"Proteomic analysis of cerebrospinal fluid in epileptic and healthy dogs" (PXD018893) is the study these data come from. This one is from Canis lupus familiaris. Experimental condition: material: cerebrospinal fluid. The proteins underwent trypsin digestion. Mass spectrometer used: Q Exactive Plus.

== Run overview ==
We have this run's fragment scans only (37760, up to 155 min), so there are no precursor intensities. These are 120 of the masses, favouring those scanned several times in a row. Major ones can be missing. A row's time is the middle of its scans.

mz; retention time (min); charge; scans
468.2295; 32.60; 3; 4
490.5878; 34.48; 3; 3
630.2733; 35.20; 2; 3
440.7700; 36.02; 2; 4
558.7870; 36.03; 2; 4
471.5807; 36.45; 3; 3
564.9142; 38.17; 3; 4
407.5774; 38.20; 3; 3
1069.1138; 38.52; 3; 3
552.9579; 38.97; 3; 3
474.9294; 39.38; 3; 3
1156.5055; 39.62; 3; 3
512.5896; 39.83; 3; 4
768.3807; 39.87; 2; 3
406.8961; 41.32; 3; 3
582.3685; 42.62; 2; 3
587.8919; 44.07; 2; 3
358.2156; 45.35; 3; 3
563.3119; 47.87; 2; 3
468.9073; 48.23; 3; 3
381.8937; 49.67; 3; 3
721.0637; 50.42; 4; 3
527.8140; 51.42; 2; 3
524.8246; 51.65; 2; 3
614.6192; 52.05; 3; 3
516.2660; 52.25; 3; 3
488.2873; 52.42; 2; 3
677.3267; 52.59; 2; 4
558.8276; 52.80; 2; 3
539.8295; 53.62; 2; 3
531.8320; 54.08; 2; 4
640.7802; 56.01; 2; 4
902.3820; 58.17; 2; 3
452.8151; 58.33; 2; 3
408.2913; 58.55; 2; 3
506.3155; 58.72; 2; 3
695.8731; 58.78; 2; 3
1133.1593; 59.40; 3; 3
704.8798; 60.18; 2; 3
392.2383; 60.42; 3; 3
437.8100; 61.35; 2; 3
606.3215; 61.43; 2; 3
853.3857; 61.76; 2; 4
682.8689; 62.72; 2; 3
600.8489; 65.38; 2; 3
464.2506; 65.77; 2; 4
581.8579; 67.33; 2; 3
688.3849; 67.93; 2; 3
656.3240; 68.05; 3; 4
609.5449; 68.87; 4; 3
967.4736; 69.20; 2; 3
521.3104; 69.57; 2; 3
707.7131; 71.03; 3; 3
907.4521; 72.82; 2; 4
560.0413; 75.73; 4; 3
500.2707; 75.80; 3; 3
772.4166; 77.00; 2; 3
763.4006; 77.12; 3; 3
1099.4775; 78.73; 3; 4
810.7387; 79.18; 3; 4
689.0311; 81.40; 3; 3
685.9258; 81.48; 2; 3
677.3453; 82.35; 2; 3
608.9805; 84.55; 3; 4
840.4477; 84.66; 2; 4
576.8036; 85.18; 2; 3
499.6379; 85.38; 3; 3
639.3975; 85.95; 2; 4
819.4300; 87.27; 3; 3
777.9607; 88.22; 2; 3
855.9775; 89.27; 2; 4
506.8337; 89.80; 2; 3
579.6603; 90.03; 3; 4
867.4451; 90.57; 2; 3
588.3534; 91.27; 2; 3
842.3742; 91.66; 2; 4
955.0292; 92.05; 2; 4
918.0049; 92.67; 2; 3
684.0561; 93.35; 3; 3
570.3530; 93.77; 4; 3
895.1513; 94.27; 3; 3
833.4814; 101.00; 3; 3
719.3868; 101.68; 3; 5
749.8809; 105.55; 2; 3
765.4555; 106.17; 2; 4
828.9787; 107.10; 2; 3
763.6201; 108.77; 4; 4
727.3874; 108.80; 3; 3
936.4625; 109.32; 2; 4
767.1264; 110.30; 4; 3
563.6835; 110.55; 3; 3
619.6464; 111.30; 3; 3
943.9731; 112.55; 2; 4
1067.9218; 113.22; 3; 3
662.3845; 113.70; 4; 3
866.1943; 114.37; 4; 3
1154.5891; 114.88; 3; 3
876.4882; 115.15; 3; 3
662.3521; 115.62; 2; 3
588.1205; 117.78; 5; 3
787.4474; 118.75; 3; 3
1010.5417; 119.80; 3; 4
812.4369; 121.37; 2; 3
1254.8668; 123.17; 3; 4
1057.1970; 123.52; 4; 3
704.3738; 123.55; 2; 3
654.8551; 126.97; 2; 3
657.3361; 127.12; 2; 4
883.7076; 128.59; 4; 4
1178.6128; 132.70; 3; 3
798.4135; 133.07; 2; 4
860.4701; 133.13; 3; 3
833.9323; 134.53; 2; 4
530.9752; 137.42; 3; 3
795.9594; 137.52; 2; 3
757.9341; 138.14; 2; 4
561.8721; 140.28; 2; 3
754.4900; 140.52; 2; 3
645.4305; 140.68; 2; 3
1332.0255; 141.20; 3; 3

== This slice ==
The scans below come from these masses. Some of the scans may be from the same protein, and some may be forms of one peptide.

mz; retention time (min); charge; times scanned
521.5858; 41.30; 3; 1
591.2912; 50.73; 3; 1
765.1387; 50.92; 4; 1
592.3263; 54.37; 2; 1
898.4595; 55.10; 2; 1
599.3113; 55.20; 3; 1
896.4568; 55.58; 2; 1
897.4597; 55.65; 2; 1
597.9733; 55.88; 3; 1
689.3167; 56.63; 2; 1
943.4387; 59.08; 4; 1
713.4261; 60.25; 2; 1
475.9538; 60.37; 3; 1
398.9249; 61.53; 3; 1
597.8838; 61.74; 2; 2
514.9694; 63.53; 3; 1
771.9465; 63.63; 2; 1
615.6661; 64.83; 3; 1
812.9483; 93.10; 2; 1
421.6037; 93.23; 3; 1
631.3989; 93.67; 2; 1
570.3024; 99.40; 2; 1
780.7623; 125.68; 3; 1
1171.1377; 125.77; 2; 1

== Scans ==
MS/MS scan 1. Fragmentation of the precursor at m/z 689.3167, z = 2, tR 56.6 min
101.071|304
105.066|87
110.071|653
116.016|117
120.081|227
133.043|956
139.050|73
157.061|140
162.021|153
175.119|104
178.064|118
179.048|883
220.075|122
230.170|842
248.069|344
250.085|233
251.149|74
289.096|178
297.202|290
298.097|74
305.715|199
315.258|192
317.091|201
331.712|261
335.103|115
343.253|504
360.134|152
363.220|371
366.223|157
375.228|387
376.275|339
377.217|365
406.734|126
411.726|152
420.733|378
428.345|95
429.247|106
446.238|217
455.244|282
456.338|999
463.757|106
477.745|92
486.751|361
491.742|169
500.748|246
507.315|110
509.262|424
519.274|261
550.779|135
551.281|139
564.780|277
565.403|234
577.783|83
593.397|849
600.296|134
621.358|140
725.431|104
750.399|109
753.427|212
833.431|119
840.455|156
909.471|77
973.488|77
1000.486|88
First choice: (+229.16)-ILHC(+57.02)SC(+57.02)QAC(+57.02)
Confidence: 0.99
Assigned peaks: b2 = 456.338; imm(C(cam)) = 133.043; y1 = 179.048; b3 = 593.397; intact tag = 230.170; imm(H) = 110.071; b1 = 343.253; b5++ = 420.733; b4++ = 377.217; internal C(+57.02)S = 248.069; imm(Q) = 101.071; b7++ = 564.780; b6++ = 500.748; a3 = 565.403; y2 = 250.085; b4 = 753.427; a1 = 315.258; internal C(+57.02)Q = 289.096; b6-H2O++ = 491.742; b5 = 840.455; b5-H2O++ = 411.726; y3-H2O = 360.134; b8++ = 600.296; internal C(+57.02)S-CO = 220.075; a4 = 725.431; a2 = 428.345; b6 = 1000.486; internal HC(+57.02) = 298.097; internal LH = 251.149

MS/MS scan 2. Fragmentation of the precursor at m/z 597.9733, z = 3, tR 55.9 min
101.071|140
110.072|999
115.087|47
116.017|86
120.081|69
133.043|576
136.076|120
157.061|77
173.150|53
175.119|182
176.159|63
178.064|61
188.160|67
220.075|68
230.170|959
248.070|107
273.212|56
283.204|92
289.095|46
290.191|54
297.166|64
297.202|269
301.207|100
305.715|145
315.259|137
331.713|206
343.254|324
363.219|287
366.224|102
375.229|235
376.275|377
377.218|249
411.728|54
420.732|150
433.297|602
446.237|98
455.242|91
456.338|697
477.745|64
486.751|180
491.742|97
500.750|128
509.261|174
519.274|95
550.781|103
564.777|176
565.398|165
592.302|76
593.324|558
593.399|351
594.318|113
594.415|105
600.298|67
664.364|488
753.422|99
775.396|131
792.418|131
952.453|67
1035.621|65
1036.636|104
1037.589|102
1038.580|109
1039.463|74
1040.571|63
Relative to scan 1, this peptide measures about 414.28 Da heavier. Shared peaks include that scan's b2, b3, b4, b4++, b5++, b6++, b7++ and b8++. Moved by the same mass: scan 1's y1 to 593.324 (y3 here), y2 to 664.364 (y4 here).
First choice: (+229.16)-ILHC(+57.02)SC(+57.02)QAC(+57.02)GK(+229.16)
Confidence: 0.99
Assigned peaks: imm(H) = 110.072; intact tag = 230.170; b2 = 456.338; y2 = 433.297; imm(C(cam)) = 133.043; y3 = 593.324; y4 = 664.364; y1 = 376.275; b3 = 593.399; b1 = 343.254; b3++ = 297.202; b4++ = 377.218; b7++ = 564.777; a3 = 565.398; b5++ = 420.732; imm(Q) = 101.071; a1 = 315.259; y5 = 792.418; y5-NH3 = 775.396; b6++ = 500.750; internal C(+57.02)S = 248.070; b4 = 753.422; b6-H2O++ = 491.742; p-NH3+++ = 592.302; internal C(+57.02)S-CO = 220.075; y6 = 952.453; b8++ = 600.298; y3++ = 297.166; b5-H2O++ = 411.728; internal C(+57.02)Q = 289.095

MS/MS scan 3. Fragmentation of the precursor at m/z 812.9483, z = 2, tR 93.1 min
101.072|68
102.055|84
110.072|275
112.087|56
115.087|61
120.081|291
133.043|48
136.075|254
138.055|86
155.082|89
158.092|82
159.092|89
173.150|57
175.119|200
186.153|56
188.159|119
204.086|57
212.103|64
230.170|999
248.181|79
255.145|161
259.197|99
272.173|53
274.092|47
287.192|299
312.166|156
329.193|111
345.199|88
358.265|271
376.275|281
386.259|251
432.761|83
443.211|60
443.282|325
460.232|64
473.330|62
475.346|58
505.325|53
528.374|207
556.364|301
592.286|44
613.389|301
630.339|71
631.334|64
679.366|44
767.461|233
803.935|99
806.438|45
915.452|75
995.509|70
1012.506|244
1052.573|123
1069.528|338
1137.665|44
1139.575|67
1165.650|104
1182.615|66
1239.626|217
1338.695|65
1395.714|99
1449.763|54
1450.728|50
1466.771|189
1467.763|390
First choice: (+229.16)-GVGLGPGPMGLMGPR
Confidence: 0.99
Assigned peaks: intact tag = 230.170; y11 = 1069.528; b3 = 443.282; b4 = 556.364; b5 = 613.389; b1 = 287.192; a2 = 358.265; b2 = 386.259; y10 = 1012.506; b7 = 767.461; y13 = 1239.626; a4 = 528.374; y1 = 175.119; y2-NH3 = 255.145; y3-NH3 = 312.166; b10 = 1052.573; y3 = 329.193; b11 = 1165.650; a1 = 259.197; p-H2O++ = 803.935; internal GP = 155.082; y1-NH3 = 158.092; y9 = 915.452; y6 = 630.339; y12 = 1182.615; y14 = 1338.695; y4 = 460.232; internal GPG = 212.103; y4-NH3 = 443.211; imm(R-NH3) = 112.087; y2 = 272.173; a11 = 1137.665

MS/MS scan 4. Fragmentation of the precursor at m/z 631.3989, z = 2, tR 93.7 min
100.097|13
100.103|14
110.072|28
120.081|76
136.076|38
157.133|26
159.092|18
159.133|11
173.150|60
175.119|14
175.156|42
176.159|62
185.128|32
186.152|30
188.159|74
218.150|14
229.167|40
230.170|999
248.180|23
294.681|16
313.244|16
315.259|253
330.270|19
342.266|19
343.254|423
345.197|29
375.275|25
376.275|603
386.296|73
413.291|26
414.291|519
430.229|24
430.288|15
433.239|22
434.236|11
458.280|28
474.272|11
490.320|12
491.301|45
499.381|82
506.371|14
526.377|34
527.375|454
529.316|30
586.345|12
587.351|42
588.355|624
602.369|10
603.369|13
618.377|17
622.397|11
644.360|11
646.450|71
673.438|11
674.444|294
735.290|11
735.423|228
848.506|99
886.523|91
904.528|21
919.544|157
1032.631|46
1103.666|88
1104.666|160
First choice: (+229.16)-LALFPDK(+229.16)
Confidence: 0.99
Assigned peaks: intact tag = 230.170; y3 = 588.355; y1 = 376.275; b2 = 414.291; b3 = 527.375; b1 = 343.254; b4 = 674.444; a1 = 315.259; y4 = 735.423; y6 = 919.544; y5 = 848.506; b6 = 886.523; a3 = 499.381; imm(F) = 120.081; a2 = 386.296; a4 = 646.450; y2 = 491.301; internal AL = 185.128; internal AL-CO = 157.133; p-H2O++ = 622.397; y2-NH3 = 474.272

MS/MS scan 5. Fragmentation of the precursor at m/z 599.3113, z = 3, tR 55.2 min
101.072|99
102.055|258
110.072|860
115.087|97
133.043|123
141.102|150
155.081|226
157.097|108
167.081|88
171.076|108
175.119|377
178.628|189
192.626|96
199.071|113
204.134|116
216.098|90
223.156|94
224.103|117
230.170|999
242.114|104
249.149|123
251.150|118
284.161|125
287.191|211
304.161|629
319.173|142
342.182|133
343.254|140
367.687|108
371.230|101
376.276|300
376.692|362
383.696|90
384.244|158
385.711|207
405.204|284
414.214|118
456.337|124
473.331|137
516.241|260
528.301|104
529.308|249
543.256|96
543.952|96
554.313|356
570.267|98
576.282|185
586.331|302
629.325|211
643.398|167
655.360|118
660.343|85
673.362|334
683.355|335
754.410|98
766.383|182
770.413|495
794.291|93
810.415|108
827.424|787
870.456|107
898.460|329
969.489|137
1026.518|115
First choice: (+229.16)-GPP(+15.99)GESGAAGPSGPIGSR
Confidence: 0.75
Runners-up: something unlisted (0.25)
Assigned peaks: intact tag = 230.170; y8 = 770.413; y1 = 175.119; b4 = 554.313; b5 = 683.355; y7 = 673.362; p++ = 898.460; y6 = 586.331; imm(E) = 102.055; y5 = 529.308; b1 = 287.191; y8++ = 385.711; b2 = 384.244; y3 = 319.173; b9 = 969.489; a5 = 655.360; internal GPS-H2O = 224.103; y9-NH3 = 810.415; internal GPS = 242.114; internal SGA = 216.098

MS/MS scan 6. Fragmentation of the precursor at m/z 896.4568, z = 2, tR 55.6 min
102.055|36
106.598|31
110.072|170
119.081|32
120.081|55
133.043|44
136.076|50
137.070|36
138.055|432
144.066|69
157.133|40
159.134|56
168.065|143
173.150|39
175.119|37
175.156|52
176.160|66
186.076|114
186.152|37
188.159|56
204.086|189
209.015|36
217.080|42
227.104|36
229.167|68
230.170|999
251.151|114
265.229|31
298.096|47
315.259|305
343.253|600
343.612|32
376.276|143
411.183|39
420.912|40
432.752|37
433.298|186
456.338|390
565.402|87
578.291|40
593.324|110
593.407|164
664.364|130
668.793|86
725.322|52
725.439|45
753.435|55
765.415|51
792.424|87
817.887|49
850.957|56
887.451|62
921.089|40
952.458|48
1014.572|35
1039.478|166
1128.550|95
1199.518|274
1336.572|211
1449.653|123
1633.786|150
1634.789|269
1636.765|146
The same neutral mass as scan 2, at another charge and at about the same time. The peaks in common include scan 2's b3, b4, y1, y2, y3, y4, y5 and y6.
First choice: (+229.16)-ILHC(+57.02)SC(+57.02)QAC(+57.02)GK(+229.16)
Confidence: 0.99
Assigned peaks: intact tag = 230.170; b1 = 343.253; b2 = 456.338; a1 = 315.259; y8 = 1199.518; y9 = 1336.572; y2 = 433.298; imm(H) = 110.072; y7 = 1039.478; b3 = 593.407; y1 = 376.276; y4 = 664.364; y10 = 1449.653; internal LH = 251.151; y3 = 593.324; b7 = 1128.550; a3 = 565.402; y5 = 792.424; y9++ = 668.793; p-H2O++ = 887.451; b4 = 753.435; y10++ = 725.322; y6 = 952.458; internal HC(+57.02) = 298.096; a4 = 725.439; imm(C(cam)) = 133.043; internal LHC(+57.02) = 411.183

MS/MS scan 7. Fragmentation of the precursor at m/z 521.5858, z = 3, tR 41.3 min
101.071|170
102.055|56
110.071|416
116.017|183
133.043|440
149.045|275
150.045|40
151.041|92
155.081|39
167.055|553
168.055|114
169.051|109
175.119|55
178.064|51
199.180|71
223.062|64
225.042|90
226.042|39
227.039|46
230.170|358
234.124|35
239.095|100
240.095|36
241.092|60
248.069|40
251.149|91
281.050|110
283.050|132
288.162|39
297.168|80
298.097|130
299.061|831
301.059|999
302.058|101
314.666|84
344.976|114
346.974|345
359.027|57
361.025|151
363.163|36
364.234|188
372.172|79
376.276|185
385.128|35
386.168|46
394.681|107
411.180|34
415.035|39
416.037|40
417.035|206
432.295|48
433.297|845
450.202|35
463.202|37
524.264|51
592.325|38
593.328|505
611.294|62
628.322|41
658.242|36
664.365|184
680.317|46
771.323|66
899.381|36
Relative to scan 2, the neutral mass is about 229.16 Da lighter. Shared peaks include scan 2's y1, y2, y3, y3++ and y4. Shifted by that mass, divided by the ion's charge: scan 2's b3 to 364.234, b4 to 524.264, b6++ to 386.168, b7++ to 450.202.
First choice: ILHC(+57.02)SC(+57.02)QAC(+57.02)GK(+229.16)
Confidence: 0.99
Assigned peaks: y2 = 433.297; y3 = 593.328; imm(C(cam)) = 133.043; imm(H) = 110.071; intact tag = 230.170; b3 = 364.234; y1 = 376.276; y4 = 664.365; imm(Q) = 101.071; y3++ = 297.168; a2 = 199.180; b6 = 771.323; b5 = 611.294; b4 = 524.264; b6++ = 386.168; b7 = 899.381; b7++ = 450.202; internal HC(+57.02)S = 385.128; internal LHC(+57.02) = 411.180

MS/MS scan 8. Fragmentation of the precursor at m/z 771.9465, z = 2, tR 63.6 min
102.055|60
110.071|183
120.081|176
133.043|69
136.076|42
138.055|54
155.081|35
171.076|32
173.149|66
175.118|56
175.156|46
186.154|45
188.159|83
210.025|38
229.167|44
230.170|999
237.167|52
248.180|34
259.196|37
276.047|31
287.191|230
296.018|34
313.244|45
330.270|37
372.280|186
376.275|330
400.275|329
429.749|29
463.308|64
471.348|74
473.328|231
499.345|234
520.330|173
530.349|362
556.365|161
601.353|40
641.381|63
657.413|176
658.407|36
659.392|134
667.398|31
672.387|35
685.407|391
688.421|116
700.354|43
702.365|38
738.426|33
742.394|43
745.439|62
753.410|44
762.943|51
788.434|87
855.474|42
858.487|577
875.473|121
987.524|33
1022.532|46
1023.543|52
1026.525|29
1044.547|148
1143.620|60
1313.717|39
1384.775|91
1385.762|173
First choice: (+229.16)-GIVGEP(+15.99)GPAGSK(+229.16)
Confidence: 0.45
Runners-up: (+229.16)-GLVGEP(+15.99)GPAGSK(+229.16) (0.45)
I/L variants: identical fragment masses.
Assigned peaks for the leading candidate: intact tag = 230.170; y7 = 858.487; b5 = 685.407; y1 = 376.275; b2 = 400.275; b3 = 499.345; b1 = 287.191; a2 = 372.280; a5 = 657.413; y3 = 520.330; b4 = 556.365; y9 = 1044.547; y5 = 688.421; a3 = 471.348; y2 = 463.308; y6 = 745.439; imm(E) = 102.055; y10 = 1143.620; p-H2O++ = 762.943; b7 = 855.474; a1 = 259.196; internal GP = 155.081; y8 = 987.524; internal P(+15.99)G = 171.076; b5-H2O = 667.398; y7++ = 429.749

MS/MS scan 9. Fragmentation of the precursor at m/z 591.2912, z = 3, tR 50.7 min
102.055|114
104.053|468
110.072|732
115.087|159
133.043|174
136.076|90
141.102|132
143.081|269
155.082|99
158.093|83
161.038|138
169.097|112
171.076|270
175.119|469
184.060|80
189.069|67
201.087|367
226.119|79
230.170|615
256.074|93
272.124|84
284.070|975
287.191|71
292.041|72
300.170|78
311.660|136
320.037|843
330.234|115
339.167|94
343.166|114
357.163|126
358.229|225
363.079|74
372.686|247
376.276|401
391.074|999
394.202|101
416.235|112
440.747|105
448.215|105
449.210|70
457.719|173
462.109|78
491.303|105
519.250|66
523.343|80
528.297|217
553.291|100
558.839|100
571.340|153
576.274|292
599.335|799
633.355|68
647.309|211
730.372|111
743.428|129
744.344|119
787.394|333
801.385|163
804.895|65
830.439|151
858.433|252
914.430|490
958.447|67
First choice: (+229.16)-GAP(+15.99)GAMGAP(+15.99)GPAGATGDR
Confidence: 0.75
Runners-up: something unlisted (0.25)
Assigned peaks: b5 = 599.335; intact tag = 230.170; y10 = 914.430; y1 = 175.119; imm(M) = 104.053; b7 = 787.394; y6 = 576.274; b8 = 858.433; y8++ = 372.686; b2 = 358.229; b4 = 528.297; y7 = 647.309; y10++ = 457.719; y9 = 801.385; a5 = 571.340; a8 = 830.439; a2 = 330.234; b6 = 730.372; y4 = 448.215; internal AP(+15.99)GP = 339.167; y1-NH3 = 158.093; internal GPA = 226.119; b1 = 287.191; y10-NH3++ = 449.210; y5 = 519.250

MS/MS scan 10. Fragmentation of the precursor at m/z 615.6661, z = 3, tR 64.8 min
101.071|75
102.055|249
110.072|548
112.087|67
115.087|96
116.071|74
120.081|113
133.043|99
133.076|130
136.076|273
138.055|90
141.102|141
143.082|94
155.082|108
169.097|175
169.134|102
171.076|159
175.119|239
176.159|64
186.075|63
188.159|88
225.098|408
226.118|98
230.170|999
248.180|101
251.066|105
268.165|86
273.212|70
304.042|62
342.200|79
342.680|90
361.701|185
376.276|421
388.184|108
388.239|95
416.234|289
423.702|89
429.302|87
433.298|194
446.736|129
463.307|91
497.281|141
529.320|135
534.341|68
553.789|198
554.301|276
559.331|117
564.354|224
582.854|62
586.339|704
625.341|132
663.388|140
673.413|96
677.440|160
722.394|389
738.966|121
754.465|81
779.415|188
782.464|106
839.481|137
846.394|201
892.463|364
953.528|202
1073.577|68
First choice: (+229.16)-GEIGPVGNP(+15.99)GPAGPAGPR
Confidence: 0.90
Assigned peaks: intact tag = 230.170; b4 = 586.339; y8 = 722.394; y10 = 892.463; b2 = 416.234; y6 = 554.301; imm(E) = 102.055; y1 = 175.119; b8 = 953.528; y9 = 779.415; y8++ = 361.701; y5 = 497.281; b7 = 839.481; b3 = 529.320; y7 = 625.341; y10++ = 446.736; b6 = 782.464; internal GPA = 226.118; a2 = 388.239; internal IGP = 268.165; a6 = 754.465; imm(R-NH3) = 112.087

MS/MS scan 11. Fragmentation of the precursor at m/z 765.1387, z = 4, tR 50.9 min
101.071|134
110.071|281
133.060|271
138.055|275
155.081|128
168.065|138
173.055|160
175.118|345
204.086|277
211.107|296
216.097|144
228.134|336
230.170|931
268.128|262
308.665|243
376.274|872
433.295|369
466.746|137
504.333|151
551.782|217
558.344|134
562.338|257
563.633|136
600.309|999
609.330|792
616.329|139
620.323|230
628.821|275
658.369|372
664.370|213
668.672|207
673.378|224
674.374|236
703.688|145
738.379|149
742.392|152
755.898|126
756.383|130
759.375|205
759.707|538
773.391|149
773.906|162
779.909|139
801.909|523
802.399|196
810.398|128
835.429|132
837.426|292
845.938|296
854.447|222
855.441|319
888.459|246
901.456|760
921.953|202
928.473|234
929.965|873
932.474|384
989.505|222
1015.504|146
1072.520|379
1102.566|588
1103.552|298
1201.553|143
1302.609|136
First choice: (+229.16)-GESGNK(+229.16)GEP(+15.99)GSAGAQGPP(+15.99)GPSGEEGK(+229.16)
Confidence: 0.70
Runners-up: something unlisted (0.30)
Assigned peaks: y10++ = 600.309; intact tag = 230.170; b16++ = 929.965; y1 = 376.274; b8++ = 609.330; b15++ = 901.456; y9 = 1102.566; b13++ = 801.909; y7 = 932.474; internal NK(+229.16)GE = 658.369; y2 = 433.295; b20-NH3++ = 1103.552; internal PP(+15.99) = 211.107; b14++ = 837.426; y11++ = 628.821; internal GPP(+15.99) = 268.128; y3 = 562.338; y4-H2O = 673.378; y8 = 989.505; y9++ = 551.782; b12++ = 773.391; internal GSA = 216.097; y7++ = 466.746; imm(Q) = 101.071; y6 = 835.429; internal GP = 155.081

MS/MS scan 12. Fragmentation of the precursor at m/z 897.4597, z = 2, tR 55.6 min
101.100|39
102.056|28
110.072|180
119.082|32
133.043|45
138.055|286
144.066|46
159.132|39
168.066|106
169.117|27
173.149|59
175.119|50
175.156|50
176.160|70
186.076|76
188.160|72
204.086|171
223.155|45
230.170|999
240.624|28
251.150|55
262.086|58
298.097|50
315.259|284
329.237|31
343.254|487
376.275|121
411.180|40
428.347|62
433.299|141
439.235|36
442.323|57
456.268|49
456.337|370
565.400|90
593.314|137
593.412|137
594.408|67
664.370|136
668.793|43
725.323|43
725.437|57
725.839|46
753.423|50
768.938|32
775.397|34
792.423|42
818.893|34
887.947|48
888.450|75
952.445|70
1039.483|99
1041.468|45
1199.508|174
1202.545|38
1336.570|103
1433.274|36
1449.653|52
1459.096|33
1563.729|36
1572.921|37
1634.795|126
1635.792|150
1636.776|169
First choice: (+229.16)-ILHC(+57.02)SC(+57.02)QAC(+57.02)GK(+229.16) isolated at M+2
Confidence: 0.99
Assigned peaks: intact tag = 230.170; b1 = 343.254; b2 = 456.337; a1 = 315.259; imm(H) = 110.072; y8 = 1199.508; y2 = 433.299; y4 = 664.370; y1 = 376.275; y9 = 1336.570; y7 = 1039.483; a3 = 565.400; p-NH3++ 13C = 888.450; y6 = 952.445; a2 = 428.347; internal LH = 251.150; y10 = 1449.653; b4 = 753.423; internal HC(+57.02) = 298.097; p-NH3++ = 887.947; imm(C(cam)) = 133.043; internal LH-CO = 223.155; y9++ = 668.793; y10++ = 725.323; y5 = 792.423; internal LHC(+57.02) = 411.180; y5-NH3 = 775.397

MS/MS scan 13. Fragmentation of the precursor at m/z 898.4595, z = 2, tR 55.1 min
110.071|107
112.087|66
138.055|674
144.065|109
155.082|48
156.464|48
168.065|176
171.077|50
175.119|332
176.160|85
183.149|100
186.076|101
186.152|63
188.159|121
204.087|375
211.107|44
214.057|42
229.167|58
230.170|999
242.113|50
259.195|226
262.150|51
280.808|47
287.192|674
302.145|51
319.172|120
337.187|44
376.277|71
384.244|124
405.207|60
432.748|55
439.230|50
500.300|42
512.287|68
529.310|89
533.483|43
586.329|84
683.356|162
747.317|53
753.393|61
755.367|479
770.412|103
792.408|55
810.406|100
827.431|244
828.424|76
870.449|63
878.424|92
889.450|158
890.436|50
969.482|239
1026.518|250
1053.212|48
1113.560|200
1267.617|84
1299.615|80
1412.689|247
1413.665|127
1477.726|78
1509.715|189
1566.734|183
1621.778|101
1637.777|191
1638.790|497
First choice: (+229.16)-GPP(+15.99)GESGAAGPSGPIGSR
Confidence: 0.90
Assigned peaks: intact tag = 230.170; b1 = 287.192; y17++ = 755.367; y1 = 175.119; b10 = 1026.518; y16 = 1412.689; y9 = 827.431; b9 = 969.482; a1 = 259.195; y13 = 1113.560; y17 = 1509.715; b5 = 683.356; p-H2O++ = 889.450; b2 = 384.244; y3 = 319.172; y8 = 770.412; b17 = 1621.778; y9-NH3 = 810.406; y5 = 529.310; y6 = 586.329; b13 = 1267.617; y15 = 1299.615; b15 = 1477.726; y5-NH3 = 512.287; imm(R-NH3) = 112.087; y8-NH3 = 753.393; y3-NH3 = 302.145; y2 = 262.150; internal P(+15.99)G = 171.077; internal GPS = 242.113; internal GP = 155.082; internal PP(+15.99) = 211.107

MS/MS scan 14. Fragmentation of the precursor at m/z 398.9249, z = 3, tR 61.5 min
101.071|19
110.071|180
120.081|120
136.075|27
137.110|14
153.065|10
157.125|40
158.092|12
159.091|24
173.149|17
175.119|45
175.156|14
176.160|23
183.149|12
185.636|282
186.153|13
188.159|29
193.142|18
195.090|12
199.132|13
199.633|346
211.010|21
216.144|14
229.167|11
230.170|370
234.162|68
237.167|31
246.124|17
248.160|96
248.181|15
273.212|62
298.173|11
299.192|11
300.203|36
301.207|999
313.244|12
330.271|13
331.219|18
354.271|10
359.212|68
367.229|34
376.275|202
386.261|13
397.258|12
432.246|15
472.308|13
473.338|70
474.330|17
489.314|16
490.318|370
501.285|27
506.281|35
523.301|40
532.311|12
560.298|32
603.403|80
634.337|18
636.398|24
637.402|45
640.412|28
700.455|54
First choice: (+229.16)-APPPINK(+229.16)
Confidence: 0.99
Assigned peaks: b1 = 301.207; y2 = 490.318; intact tag = 230.170; y1 = 376.275; y3 = 603.403; a1 = 273.212; y4 = 700.455; y2-H2O = 472.308

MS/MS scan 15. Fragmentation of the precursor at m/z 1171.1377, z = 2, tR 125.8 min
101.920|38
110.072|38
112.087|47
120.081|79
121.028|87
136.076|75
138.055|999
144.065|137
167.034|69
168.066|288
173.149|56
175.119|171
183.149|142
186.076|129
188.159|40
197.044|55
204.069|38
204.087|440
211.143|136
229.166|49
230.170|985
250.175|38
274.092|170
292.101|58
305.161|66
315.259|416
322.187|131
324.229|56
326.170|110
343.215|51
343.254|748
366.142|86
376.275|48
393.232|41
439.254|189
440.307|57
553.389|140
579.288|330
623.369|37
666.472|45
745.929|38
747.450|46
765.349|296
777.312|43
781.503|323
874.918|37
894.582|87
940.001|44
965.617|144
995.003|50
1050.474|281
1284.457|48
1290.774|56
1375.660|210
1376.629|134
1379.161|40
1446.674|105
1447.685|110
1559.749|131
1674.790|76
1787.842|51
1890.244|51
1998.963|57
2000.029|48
First choice: (+229.16)-LPILDIAPLDIGDADQEFR isolated at M+1
Confidence: 0.99
Assigned peaks: intact tag = 230.170; b1 = 343.254; a1 = 315.259; y4 = 579.288; b5 = 781.503; y6 = 765.349; y9 = 1050.474; y12 = 1375.660; internal PILD = 439.254; y1 = 175.119; b7 = 965.617; internal PI-CO = 183.149; b3 = 553.389; internal PI = 211.143; y2 = 322.187; y14 = 1559.749; internal PLD = 326.170; y13 13C = 1447.685; y13 = 1446.674; b6 = 894.582; imm(F) = 120.081; y15 = 1674.790; y2-NH3 = 305.161; b2 = 440.307; b10 = 1290.774; internal PIL = 324.229; imm(R-NH3) = 112.087; b4 = 666.472

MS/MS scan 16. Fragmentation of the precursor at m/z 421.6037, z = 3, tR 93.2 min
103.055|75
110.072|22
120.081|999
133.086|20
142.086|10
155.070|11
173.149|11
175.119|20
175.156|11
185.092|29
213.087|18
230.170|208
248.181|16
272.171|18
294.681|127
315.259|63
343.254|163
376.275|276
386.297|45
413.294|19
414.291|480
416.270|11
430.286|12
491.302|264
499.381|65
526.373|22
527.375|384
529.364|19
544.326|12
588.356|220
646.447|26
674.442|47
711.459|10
First choice: (+229.16)-LALFPDK(+229.16) isolated at M+1
Confidence: 0.99
Assigned peaks: imm(F) = 120.081; b2 = 414.291; b3 = 527.375; y1 = 376.275; y2 = 491.302; y3 = 588.356; intact tag = 230.170; b1 = 343.254; y3++ = 294.681; a3 = 499.381; a1 = 315.259; b4 = 674.442; a2 = 386.297; internal PD-CO = 185.092; a4 = 646.447; internal PD = 213.087

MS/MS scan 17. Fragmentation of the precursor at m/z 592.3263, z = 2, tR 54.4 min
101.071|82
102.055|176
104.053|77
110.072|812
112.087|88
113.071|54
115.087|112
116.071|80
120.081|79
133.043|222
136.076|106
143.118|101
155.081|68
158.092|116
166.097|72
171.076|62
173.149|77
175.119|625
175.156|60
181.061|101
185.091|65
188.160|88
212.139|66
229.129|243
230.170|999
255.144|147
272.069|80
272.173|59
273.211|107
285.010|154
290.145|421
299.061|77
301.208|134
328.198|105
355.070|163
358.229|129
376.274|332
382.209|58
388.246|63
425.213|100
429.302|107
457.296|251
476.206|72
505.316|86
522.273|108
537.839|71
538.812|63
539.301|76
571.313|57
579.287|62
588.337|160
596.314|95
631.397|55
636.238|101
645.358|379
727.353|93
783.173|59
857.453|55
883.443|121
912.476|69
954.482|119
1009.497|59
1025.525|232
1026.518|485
First choice: (+229.16)-AGVMGPP(+15.99)GPR
Confidence: 0.70
Runners-up: something unlisted (0.30)
Assigned peaks: intact tag = 230.170; y1 = 175.119; y6-NH3++ = 290.145; b5 = 645.358; b3 = 457.296; b4 = 588.337; y2-NH3 = 255.144; b1 = 301.208; b2 = 358.229; y9 = 883.443; y1-NH3 = 158.092; a3 = 429.302; a1 = 273.211; y4-NH3 = 425.213; y6 = 596.314; y7 = 727.353; imm(R-NH3) = 112.087; imm(M) = 104.053; b8 = 912.476; y6-NH3 = 579.287; y2 = 272.173

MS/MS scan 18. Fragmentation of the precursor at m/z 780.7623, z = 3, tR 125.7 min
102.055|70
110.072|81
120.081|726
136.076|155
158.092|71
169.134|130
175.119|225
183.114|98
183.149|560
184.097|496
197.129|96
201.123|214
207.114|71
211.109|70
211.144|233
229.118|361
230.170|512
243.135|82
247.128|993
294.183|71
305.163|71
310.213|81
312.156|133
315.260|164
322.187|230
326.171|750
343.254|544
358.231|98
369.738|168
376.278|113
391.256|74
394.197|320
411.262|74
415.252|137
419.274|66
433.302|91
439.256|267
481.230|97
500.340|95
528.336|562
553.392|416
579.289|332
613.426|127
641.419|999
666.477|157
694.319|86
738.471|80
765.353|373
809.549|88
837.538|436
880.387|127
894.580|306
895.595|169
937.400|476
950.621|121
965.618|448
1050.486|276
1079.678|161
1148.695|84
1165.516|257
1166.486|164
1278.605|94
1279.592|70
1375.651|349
First choice: (+229.16)-LPILDIAPLDIGDADQEFR
Confidence: 0.99
Assigned peaks: internal PLD = 326.171; imm(F) = 120.081; b1 = 343.254; intact tag = 230.170; y8 = 937.400; b7 = 965.618; b3 = 553.392; y6 = 765.353; y12 = 1375.651; y4 = 579.289; b6 = 894.580; y9 = 1050.486; internal PILD = 439.256; y10 = 1165.516; y2 = 322.187; y1 = 175.119; a1 = 315.260; b4 = 666.477; y7 = 880.387; y11 = 1278.605; y5 = 694.319; y1-NH3 = 158.092; y2-NH3 = 305.163; imm(E) = 102.055

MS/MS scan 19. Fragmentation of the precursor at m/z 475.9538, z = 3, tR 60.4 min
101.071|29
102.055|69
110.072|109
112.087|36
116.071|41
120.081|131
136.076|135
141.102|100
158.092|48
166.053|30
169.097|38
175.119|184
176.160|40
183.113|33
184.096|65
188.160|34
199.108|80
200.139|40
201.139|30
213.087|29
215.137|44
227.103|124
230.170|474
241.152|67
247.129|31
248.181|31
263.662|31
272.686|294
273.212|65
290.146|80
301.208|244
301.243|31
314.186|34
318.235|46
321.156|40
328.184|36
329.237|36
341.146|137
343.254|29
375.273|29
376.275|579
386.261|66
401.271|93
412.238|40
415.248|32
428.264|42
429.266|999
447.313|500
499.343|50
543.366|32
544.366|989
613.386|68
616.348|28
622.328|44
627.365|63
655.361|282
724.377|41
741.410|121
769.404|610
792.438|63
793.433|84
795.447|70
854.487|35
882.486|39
First choice: (+229.16)-AQPENIPAK(+229.16)
Confidence: 0.99
Assigned peaks: b2 = 429.266; y3 = 544.366; b5 = 769.404; y1 = 376.275; y2 = 447.313; intact tag = 230.170; y3++ = 272.686; b4 = 655.361; b1 = 301.208; internal PEN = 341.146; internal PE = 227.103; a5 = 741.410; internal PA-CO = 141.102; a2 = 401.271; internal PE-CO = 199.108; imm(E) = 102.055; a1 = 273.212; a4 = 627.365; b2-NH3 = 412.238; b6 = 882.486; internal PA = 169.097; a6 = 854.487; imm(Q) = 101.071

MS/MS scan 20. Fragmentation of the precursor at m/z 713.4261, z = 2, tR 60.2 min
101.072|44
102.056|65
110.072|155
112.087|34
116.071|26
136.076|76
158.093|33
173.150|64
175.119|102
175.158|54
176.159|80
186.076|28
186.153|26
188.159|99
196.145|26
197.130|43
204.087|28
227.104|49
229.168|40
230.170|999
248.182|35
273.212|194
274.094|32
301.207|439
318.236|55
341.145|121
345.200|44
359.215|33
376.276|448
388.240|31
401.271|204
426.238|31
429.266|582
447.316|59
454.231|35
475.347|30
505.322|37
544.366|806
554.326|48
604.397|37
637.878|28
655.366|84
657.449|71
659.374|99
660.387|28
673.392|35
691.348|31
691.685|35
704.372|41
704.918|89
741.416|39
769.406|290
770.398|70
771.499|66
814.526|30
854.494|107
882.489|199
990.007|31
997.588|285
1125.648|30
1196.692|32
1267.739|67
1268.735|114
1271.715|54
The same neutral mass as scan 19, at another charge and at about the same time. The peaks in common include that scan's b1, b2, b4, b5, b6, y1, y2 and y3.
First choice: (+229.16)-AQPENIPAK(+229.16)
Confidence: 0.99
Assigned peaks: intact tag = 230.170; y3 = 544.366; b2 = 429.266; y1 = 376.276; b1 = 301.207; b5 = 769.406; y7 = 997.588; a2 = 401.271; b6 = 882.489; a1 = 273.212; internal PEN = 341.145; a6 = 854.494; p-NH3++ = 704.918; b4 = 655.366; y4 = 657.449; y5 = 771.499; imm(E) = 102.056; y2 = 447.316; internal PE = 227.104; y8-H2O++ = 554.326; imm(Q) = 101.072; internal PENI = 454.231; y8 = 1125.648

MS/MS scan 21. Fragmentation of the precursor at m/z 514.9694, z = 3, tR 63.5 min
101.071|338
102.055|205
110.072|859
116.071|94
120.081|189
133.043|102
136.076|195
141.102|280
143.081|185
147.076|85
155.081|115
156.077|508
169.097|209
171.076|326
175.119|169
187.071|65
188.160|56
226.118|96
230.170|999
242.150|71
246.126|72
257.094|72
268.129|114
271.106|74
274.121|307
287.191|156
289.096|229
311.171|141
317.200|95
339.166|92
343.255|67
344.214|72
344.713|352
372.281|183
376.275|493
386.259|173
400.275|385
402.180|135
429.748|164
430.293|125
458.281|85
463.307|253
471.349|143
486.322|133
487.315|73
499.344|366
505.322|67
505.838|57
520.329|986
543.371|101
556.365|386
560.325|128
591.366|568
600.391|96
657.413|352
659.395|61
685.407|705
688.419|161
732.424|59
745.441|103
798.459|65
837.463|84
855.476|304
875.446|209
First choice: (+229.16)-GIVGEP(+15.99)GPAGSK(+229.16)
Confidence: 0.45
Runners-up: (+229.16)-GLVGEP(+15.99)GPAGSK(+229.16) (0.45)
I/L variants: identical fragment masses.
Assigned peaks for the leading candidate: intact tag = 230.170; y3 = 520.329; b5 = 685.407; y4 = 591.366; y1 = 376.275; b4 = 556.365; b2 = 400.275; b3 = 499.344; a5 = 657.413; y5++ = 344.713; internal P(+15.99)G = 171.076; b7 = 855.476; internal PA-CO = 141.102; y2 = 463.307; internal PA = 169.097; imm(E) = 102.055; internal P(+15.99)G-CO = 143.081; a2 = 372.281; y7++ = 429.748; y5 = 688.419; b1 = 287.191; a3 = 471.349; internal GP = 155.081; internal P(+15.99)GP = 268.129; y6 = 745.441; internal GPA = 226.118; internal P(+15.99)GPA = 339.166; b7-H2O = 837.463; internal GE = 187.071; b6 = 798.459

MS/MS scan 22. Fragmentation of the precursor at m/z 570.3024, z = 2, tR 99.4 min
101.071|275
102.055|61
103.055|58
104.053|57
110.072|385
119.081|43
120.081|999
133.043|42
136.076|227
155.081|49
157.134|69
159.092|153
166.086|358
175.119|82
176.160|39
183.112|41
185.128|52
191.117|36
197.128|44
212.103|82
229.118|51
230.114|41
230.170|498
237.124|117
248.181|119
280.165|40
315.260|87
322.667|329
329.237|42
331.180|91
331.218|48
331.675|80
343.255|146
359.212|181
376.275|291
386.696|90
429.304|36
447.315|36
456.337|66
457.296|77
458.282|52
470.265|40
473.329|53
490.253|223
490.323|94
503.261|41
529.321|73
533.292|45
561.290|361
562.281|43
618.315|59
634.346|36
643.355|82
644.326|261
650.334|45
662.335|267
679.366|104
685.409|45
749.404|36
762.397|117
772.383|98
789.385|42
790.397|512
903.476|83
First choice: (+229.16)-EMATQLAF
Confidence: 0.99
Assigned peaks: imm(F) = 120.081; b5 = 790.397; intact tag = 230.170; b3 = 561.290; y1 = 166.086; imm(Q) = 101.071; b4 = 662.335; b4-H2O = 644.326; b2 = 490.253; b1 = 359.212; a5 = 762.397; y2 = 237.124; b5-H2O = 772.383; b6 = 903.476; internal TQ-H2O = 212.103; internal LA-CO = 157.134; imm(E) = 102.055; imm(M) = 104.053; internal LA = 185.128; a1 = 331.218; a3 = 533.292; y5-NH3 = 562.281; internal TQ = 230.114; a4 = 634.346

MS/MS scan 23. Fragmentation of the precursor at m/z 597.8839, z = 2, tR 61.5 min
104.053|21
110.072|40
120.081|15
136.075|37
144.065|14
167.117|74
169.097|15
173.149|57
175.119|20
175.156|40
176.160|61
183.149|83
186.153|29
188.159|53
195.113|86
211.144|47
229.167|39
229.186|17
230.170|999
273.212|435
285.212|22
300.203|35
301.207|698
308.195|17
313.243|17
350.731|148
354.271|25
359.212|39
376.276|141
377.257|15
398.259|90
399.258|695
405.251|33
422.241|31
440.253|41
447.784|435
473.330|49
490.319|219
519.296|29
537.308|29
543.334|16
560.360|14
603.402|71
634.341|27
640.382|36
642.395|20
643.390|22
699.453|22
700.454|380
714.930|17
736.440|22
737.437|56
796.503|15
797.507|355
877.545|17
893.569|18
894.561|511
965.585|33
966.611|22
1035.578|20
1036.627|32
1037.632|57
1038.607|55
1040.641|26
Same neutral mass as scan 14, in a different charge state and at about the same time. The peaks in common include that scan's b1, y1, y2, y3 and y4.
First choice: (+229.16)-APPPINK(+229.16)
Confidence: 0.99
Assigned peaks: intact tag = 230.170; b1 = 301.207; y5++ = 399.258; y6 = 894.561; a1 = 273.212; y6++ = 447.784; y4 = 700.454; y5 = 797.507; y2 = 490.319; y4++ = 350.731; y1 = 376.276; b2 = 398.259; internal PP = 195.113; internal PI-CO = 183.149; internal PP-CO = 167.117; y3 = 603.402; internal PI = 211.144; internal PPPI = 405.251; internal PPIN = 422.241; internal PPPIN = 519.296; internal PPI = 308.195

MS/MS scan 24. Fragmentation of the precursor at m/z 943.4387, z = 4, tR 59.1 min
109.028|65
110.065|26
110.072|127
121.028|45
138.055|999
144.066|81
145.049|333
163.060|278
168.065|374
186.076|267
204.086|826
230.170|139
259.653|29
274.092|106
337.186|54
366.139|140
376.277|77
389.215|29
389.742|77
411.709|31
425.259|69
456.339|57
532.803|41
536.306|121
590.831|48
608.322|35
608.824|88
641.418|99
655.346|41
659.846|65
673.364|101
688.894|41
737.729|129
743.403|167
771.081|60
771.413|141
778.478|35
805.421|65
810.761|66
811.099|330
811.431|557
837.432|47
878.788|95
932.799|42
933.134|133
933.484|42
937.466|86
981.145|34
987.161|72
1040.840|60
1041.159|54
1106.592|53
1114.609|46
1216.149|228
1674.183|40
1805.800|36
First choice: (+229.16)-LLANHASQN(+1540.53)ITYHC(+57.02)K(+229.16) isolated at M+2
Confidence: 0.90
Assigned peaks: ox HexNAc fragment = 138.055; ox HexNAc = 204.086; Y1+++ 13C = 811.431; ox HexNAc-2H2O = 168.065; Y1+++ = 811.099; ox HexNAc-H2O = 186.076; Y1++ = 1216.149; Y0+++ = 743.403; ox HexHexNAc = 366.139; intact tag = 230.170; Y3+++ 13C = 933.134; imm(H) = 110.072; y2 = 536.306; y3 = 673.364; b4 = 641.418; Y2+++ = 878.788; y5 = 937.466; ox HexNAc fragment = 144.066; y1 = 376.277; b5++ = 389.742; b6++ = 425.259; Y5+++ = 1040.840; b2 = 456.339; y3++ = 337.186; Y0++ = 1114.609; Y3+++ = 932.799; b8++ = 532.803; b5 = 778.478

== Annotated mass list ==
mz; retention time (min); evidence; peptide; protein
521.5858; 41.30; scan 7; ILHC(+57.02)SC(+57.02)QAC(+57.02)GK(+229.16); Neuroblastoma suppressor of tumorigenicity 1 (A0A8C0QBF1)
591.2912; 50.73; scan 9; (+229.16)-GAP(+15.99)GAMGAP(+15.99)GPAGATGDR (uncertain); COL1A2, if the peptide is right
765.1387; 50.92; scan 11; (+229.16)-GESGNK(+229.16)GEP(+15.99)GSAGAQGPP(+15.99)GPSGEEGK(+229.16) (uncertain); COL1A2, if the peptide is right
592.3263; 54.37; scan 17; (+229.16)-AGVMGPP(+15.99)GPR (uncertain); COL1A2, if the peptide is right
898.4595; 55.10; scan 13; (+229.16)-GPP(+15.99)GESGAAGPSGPIGSR; COL1A2
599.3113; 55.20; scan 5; (+229.16)-GPP(+15.99)GESGAAGPSGPIGSR (uncertain); COL1A2, if the peptide is right
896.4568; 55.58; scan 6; (+229.16)-ILHC(+57.02)SC(+57.02)QAC(+57.02)GK(+229.16); Neuroblastoma suppressor of tumorigenicity 1 (A0A8C0QBF1)
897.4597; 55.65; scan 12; (+229.16)-ILHC(+57.02)SC(+57.02)QAC(+57.02)GK(+229.16) isolated at M+2; Neuroblastoma suppressor of tumorigenicity 1 (A0A8C0QBF1)
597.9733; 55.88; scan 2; (+229.16)-ILHC(+57.02)SC(+57.02)QAC(+57.02)GK(+229.16); Neuroblastoma suppressor of tumorigenicity 1 (A0A8C0QBF1)
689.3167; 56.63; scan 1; (+229.16)-ILHC(+57.02)SC(+57.02)QAC(+57.02); Neuroblastoma suppressor of tumorigenicity 1 (A0A8C0QBF1)
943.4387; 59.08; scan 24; (+229.16)-LLANHASQN(+1540.53)ITYHC(+57.02)K(+229.16) isolated at M+2; COL1A2
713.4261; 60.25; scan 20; (+229.16)-AQPENIPAK(+229.16); COL1A2
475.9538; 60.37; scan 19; (+229.16)-AQPENIPAK(+229.16); COL1A2
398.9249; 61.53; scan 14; (+229.16)-APPPINK(+229.16); Neuroblastoma suppressor of tumorigenicity 1 (A0A8C0QBF1)
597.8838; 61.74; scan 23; (+229.16)-APPPINK(+229.16); Neuroblastoma suppressor of tumorigenicity 1 (A0A8C0QBF1)
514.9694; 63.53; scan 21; (+229.16)-GIVGEP(+15.99)GPAGSK(+229.16) (I or L uncertain); COL1A2
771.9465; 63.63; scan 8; (+229.16)-GIVGEP(+15.99)GPAGSK(+229.16) (I or L uncertain); COL1A2
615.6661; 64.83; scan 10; (+229.16)-GEIGPVGNP(+15.99)GPAGPAGPR; COL1A2
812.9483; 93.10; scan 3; (+229.16)-GVGLGPGPMGLMGPR; COL1A2
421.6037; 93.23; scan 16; (+229.16)-LALFPDK(+229.16) isolated at M+1; Neuroblastoma suppressor of tumorigenicity 1 (A0A8C0QBF1)
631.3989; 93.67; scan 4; (+229.16)-LALFPDK(+229.16); Neuroblastoma suppressor of tumorigenicity 1 (A0A8C0QBF1)
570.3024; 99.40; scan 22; (+229.16)-EMATQLAF; COL1A2
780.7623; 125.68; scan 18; (+229.16)-LPILDIAPLDIGDADQEFR; COL1A2
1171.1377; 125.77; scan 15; (+229.16)-LPILDIAPLDIGDADQEFR isolated at M+1; COL1A2

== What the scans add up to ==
- Scans 1, 2, 4, 6, 7, 12, 14, 16 and 23: 4 peptides of Neuroblastoma suppressor of tumorigenicity 1 (A0A8C0QBF1). These scans cover residues 17-30 and 114-124 of its 246 residues.
- Scans 3, 8, 10, 13, 15, 18, 19, 20, 21, 22 and 24: 8 peptides of Collagen alpha-2(I) chain (COL1A2, O46392). These scans cover residues 85-99, 265-282, 343-354, 592-609, 1206-1214, 1249-1256, 1259-1273 and 1339-1357 of its 1366 residues. Scans 5, 9, 11 and 17 may belong here too.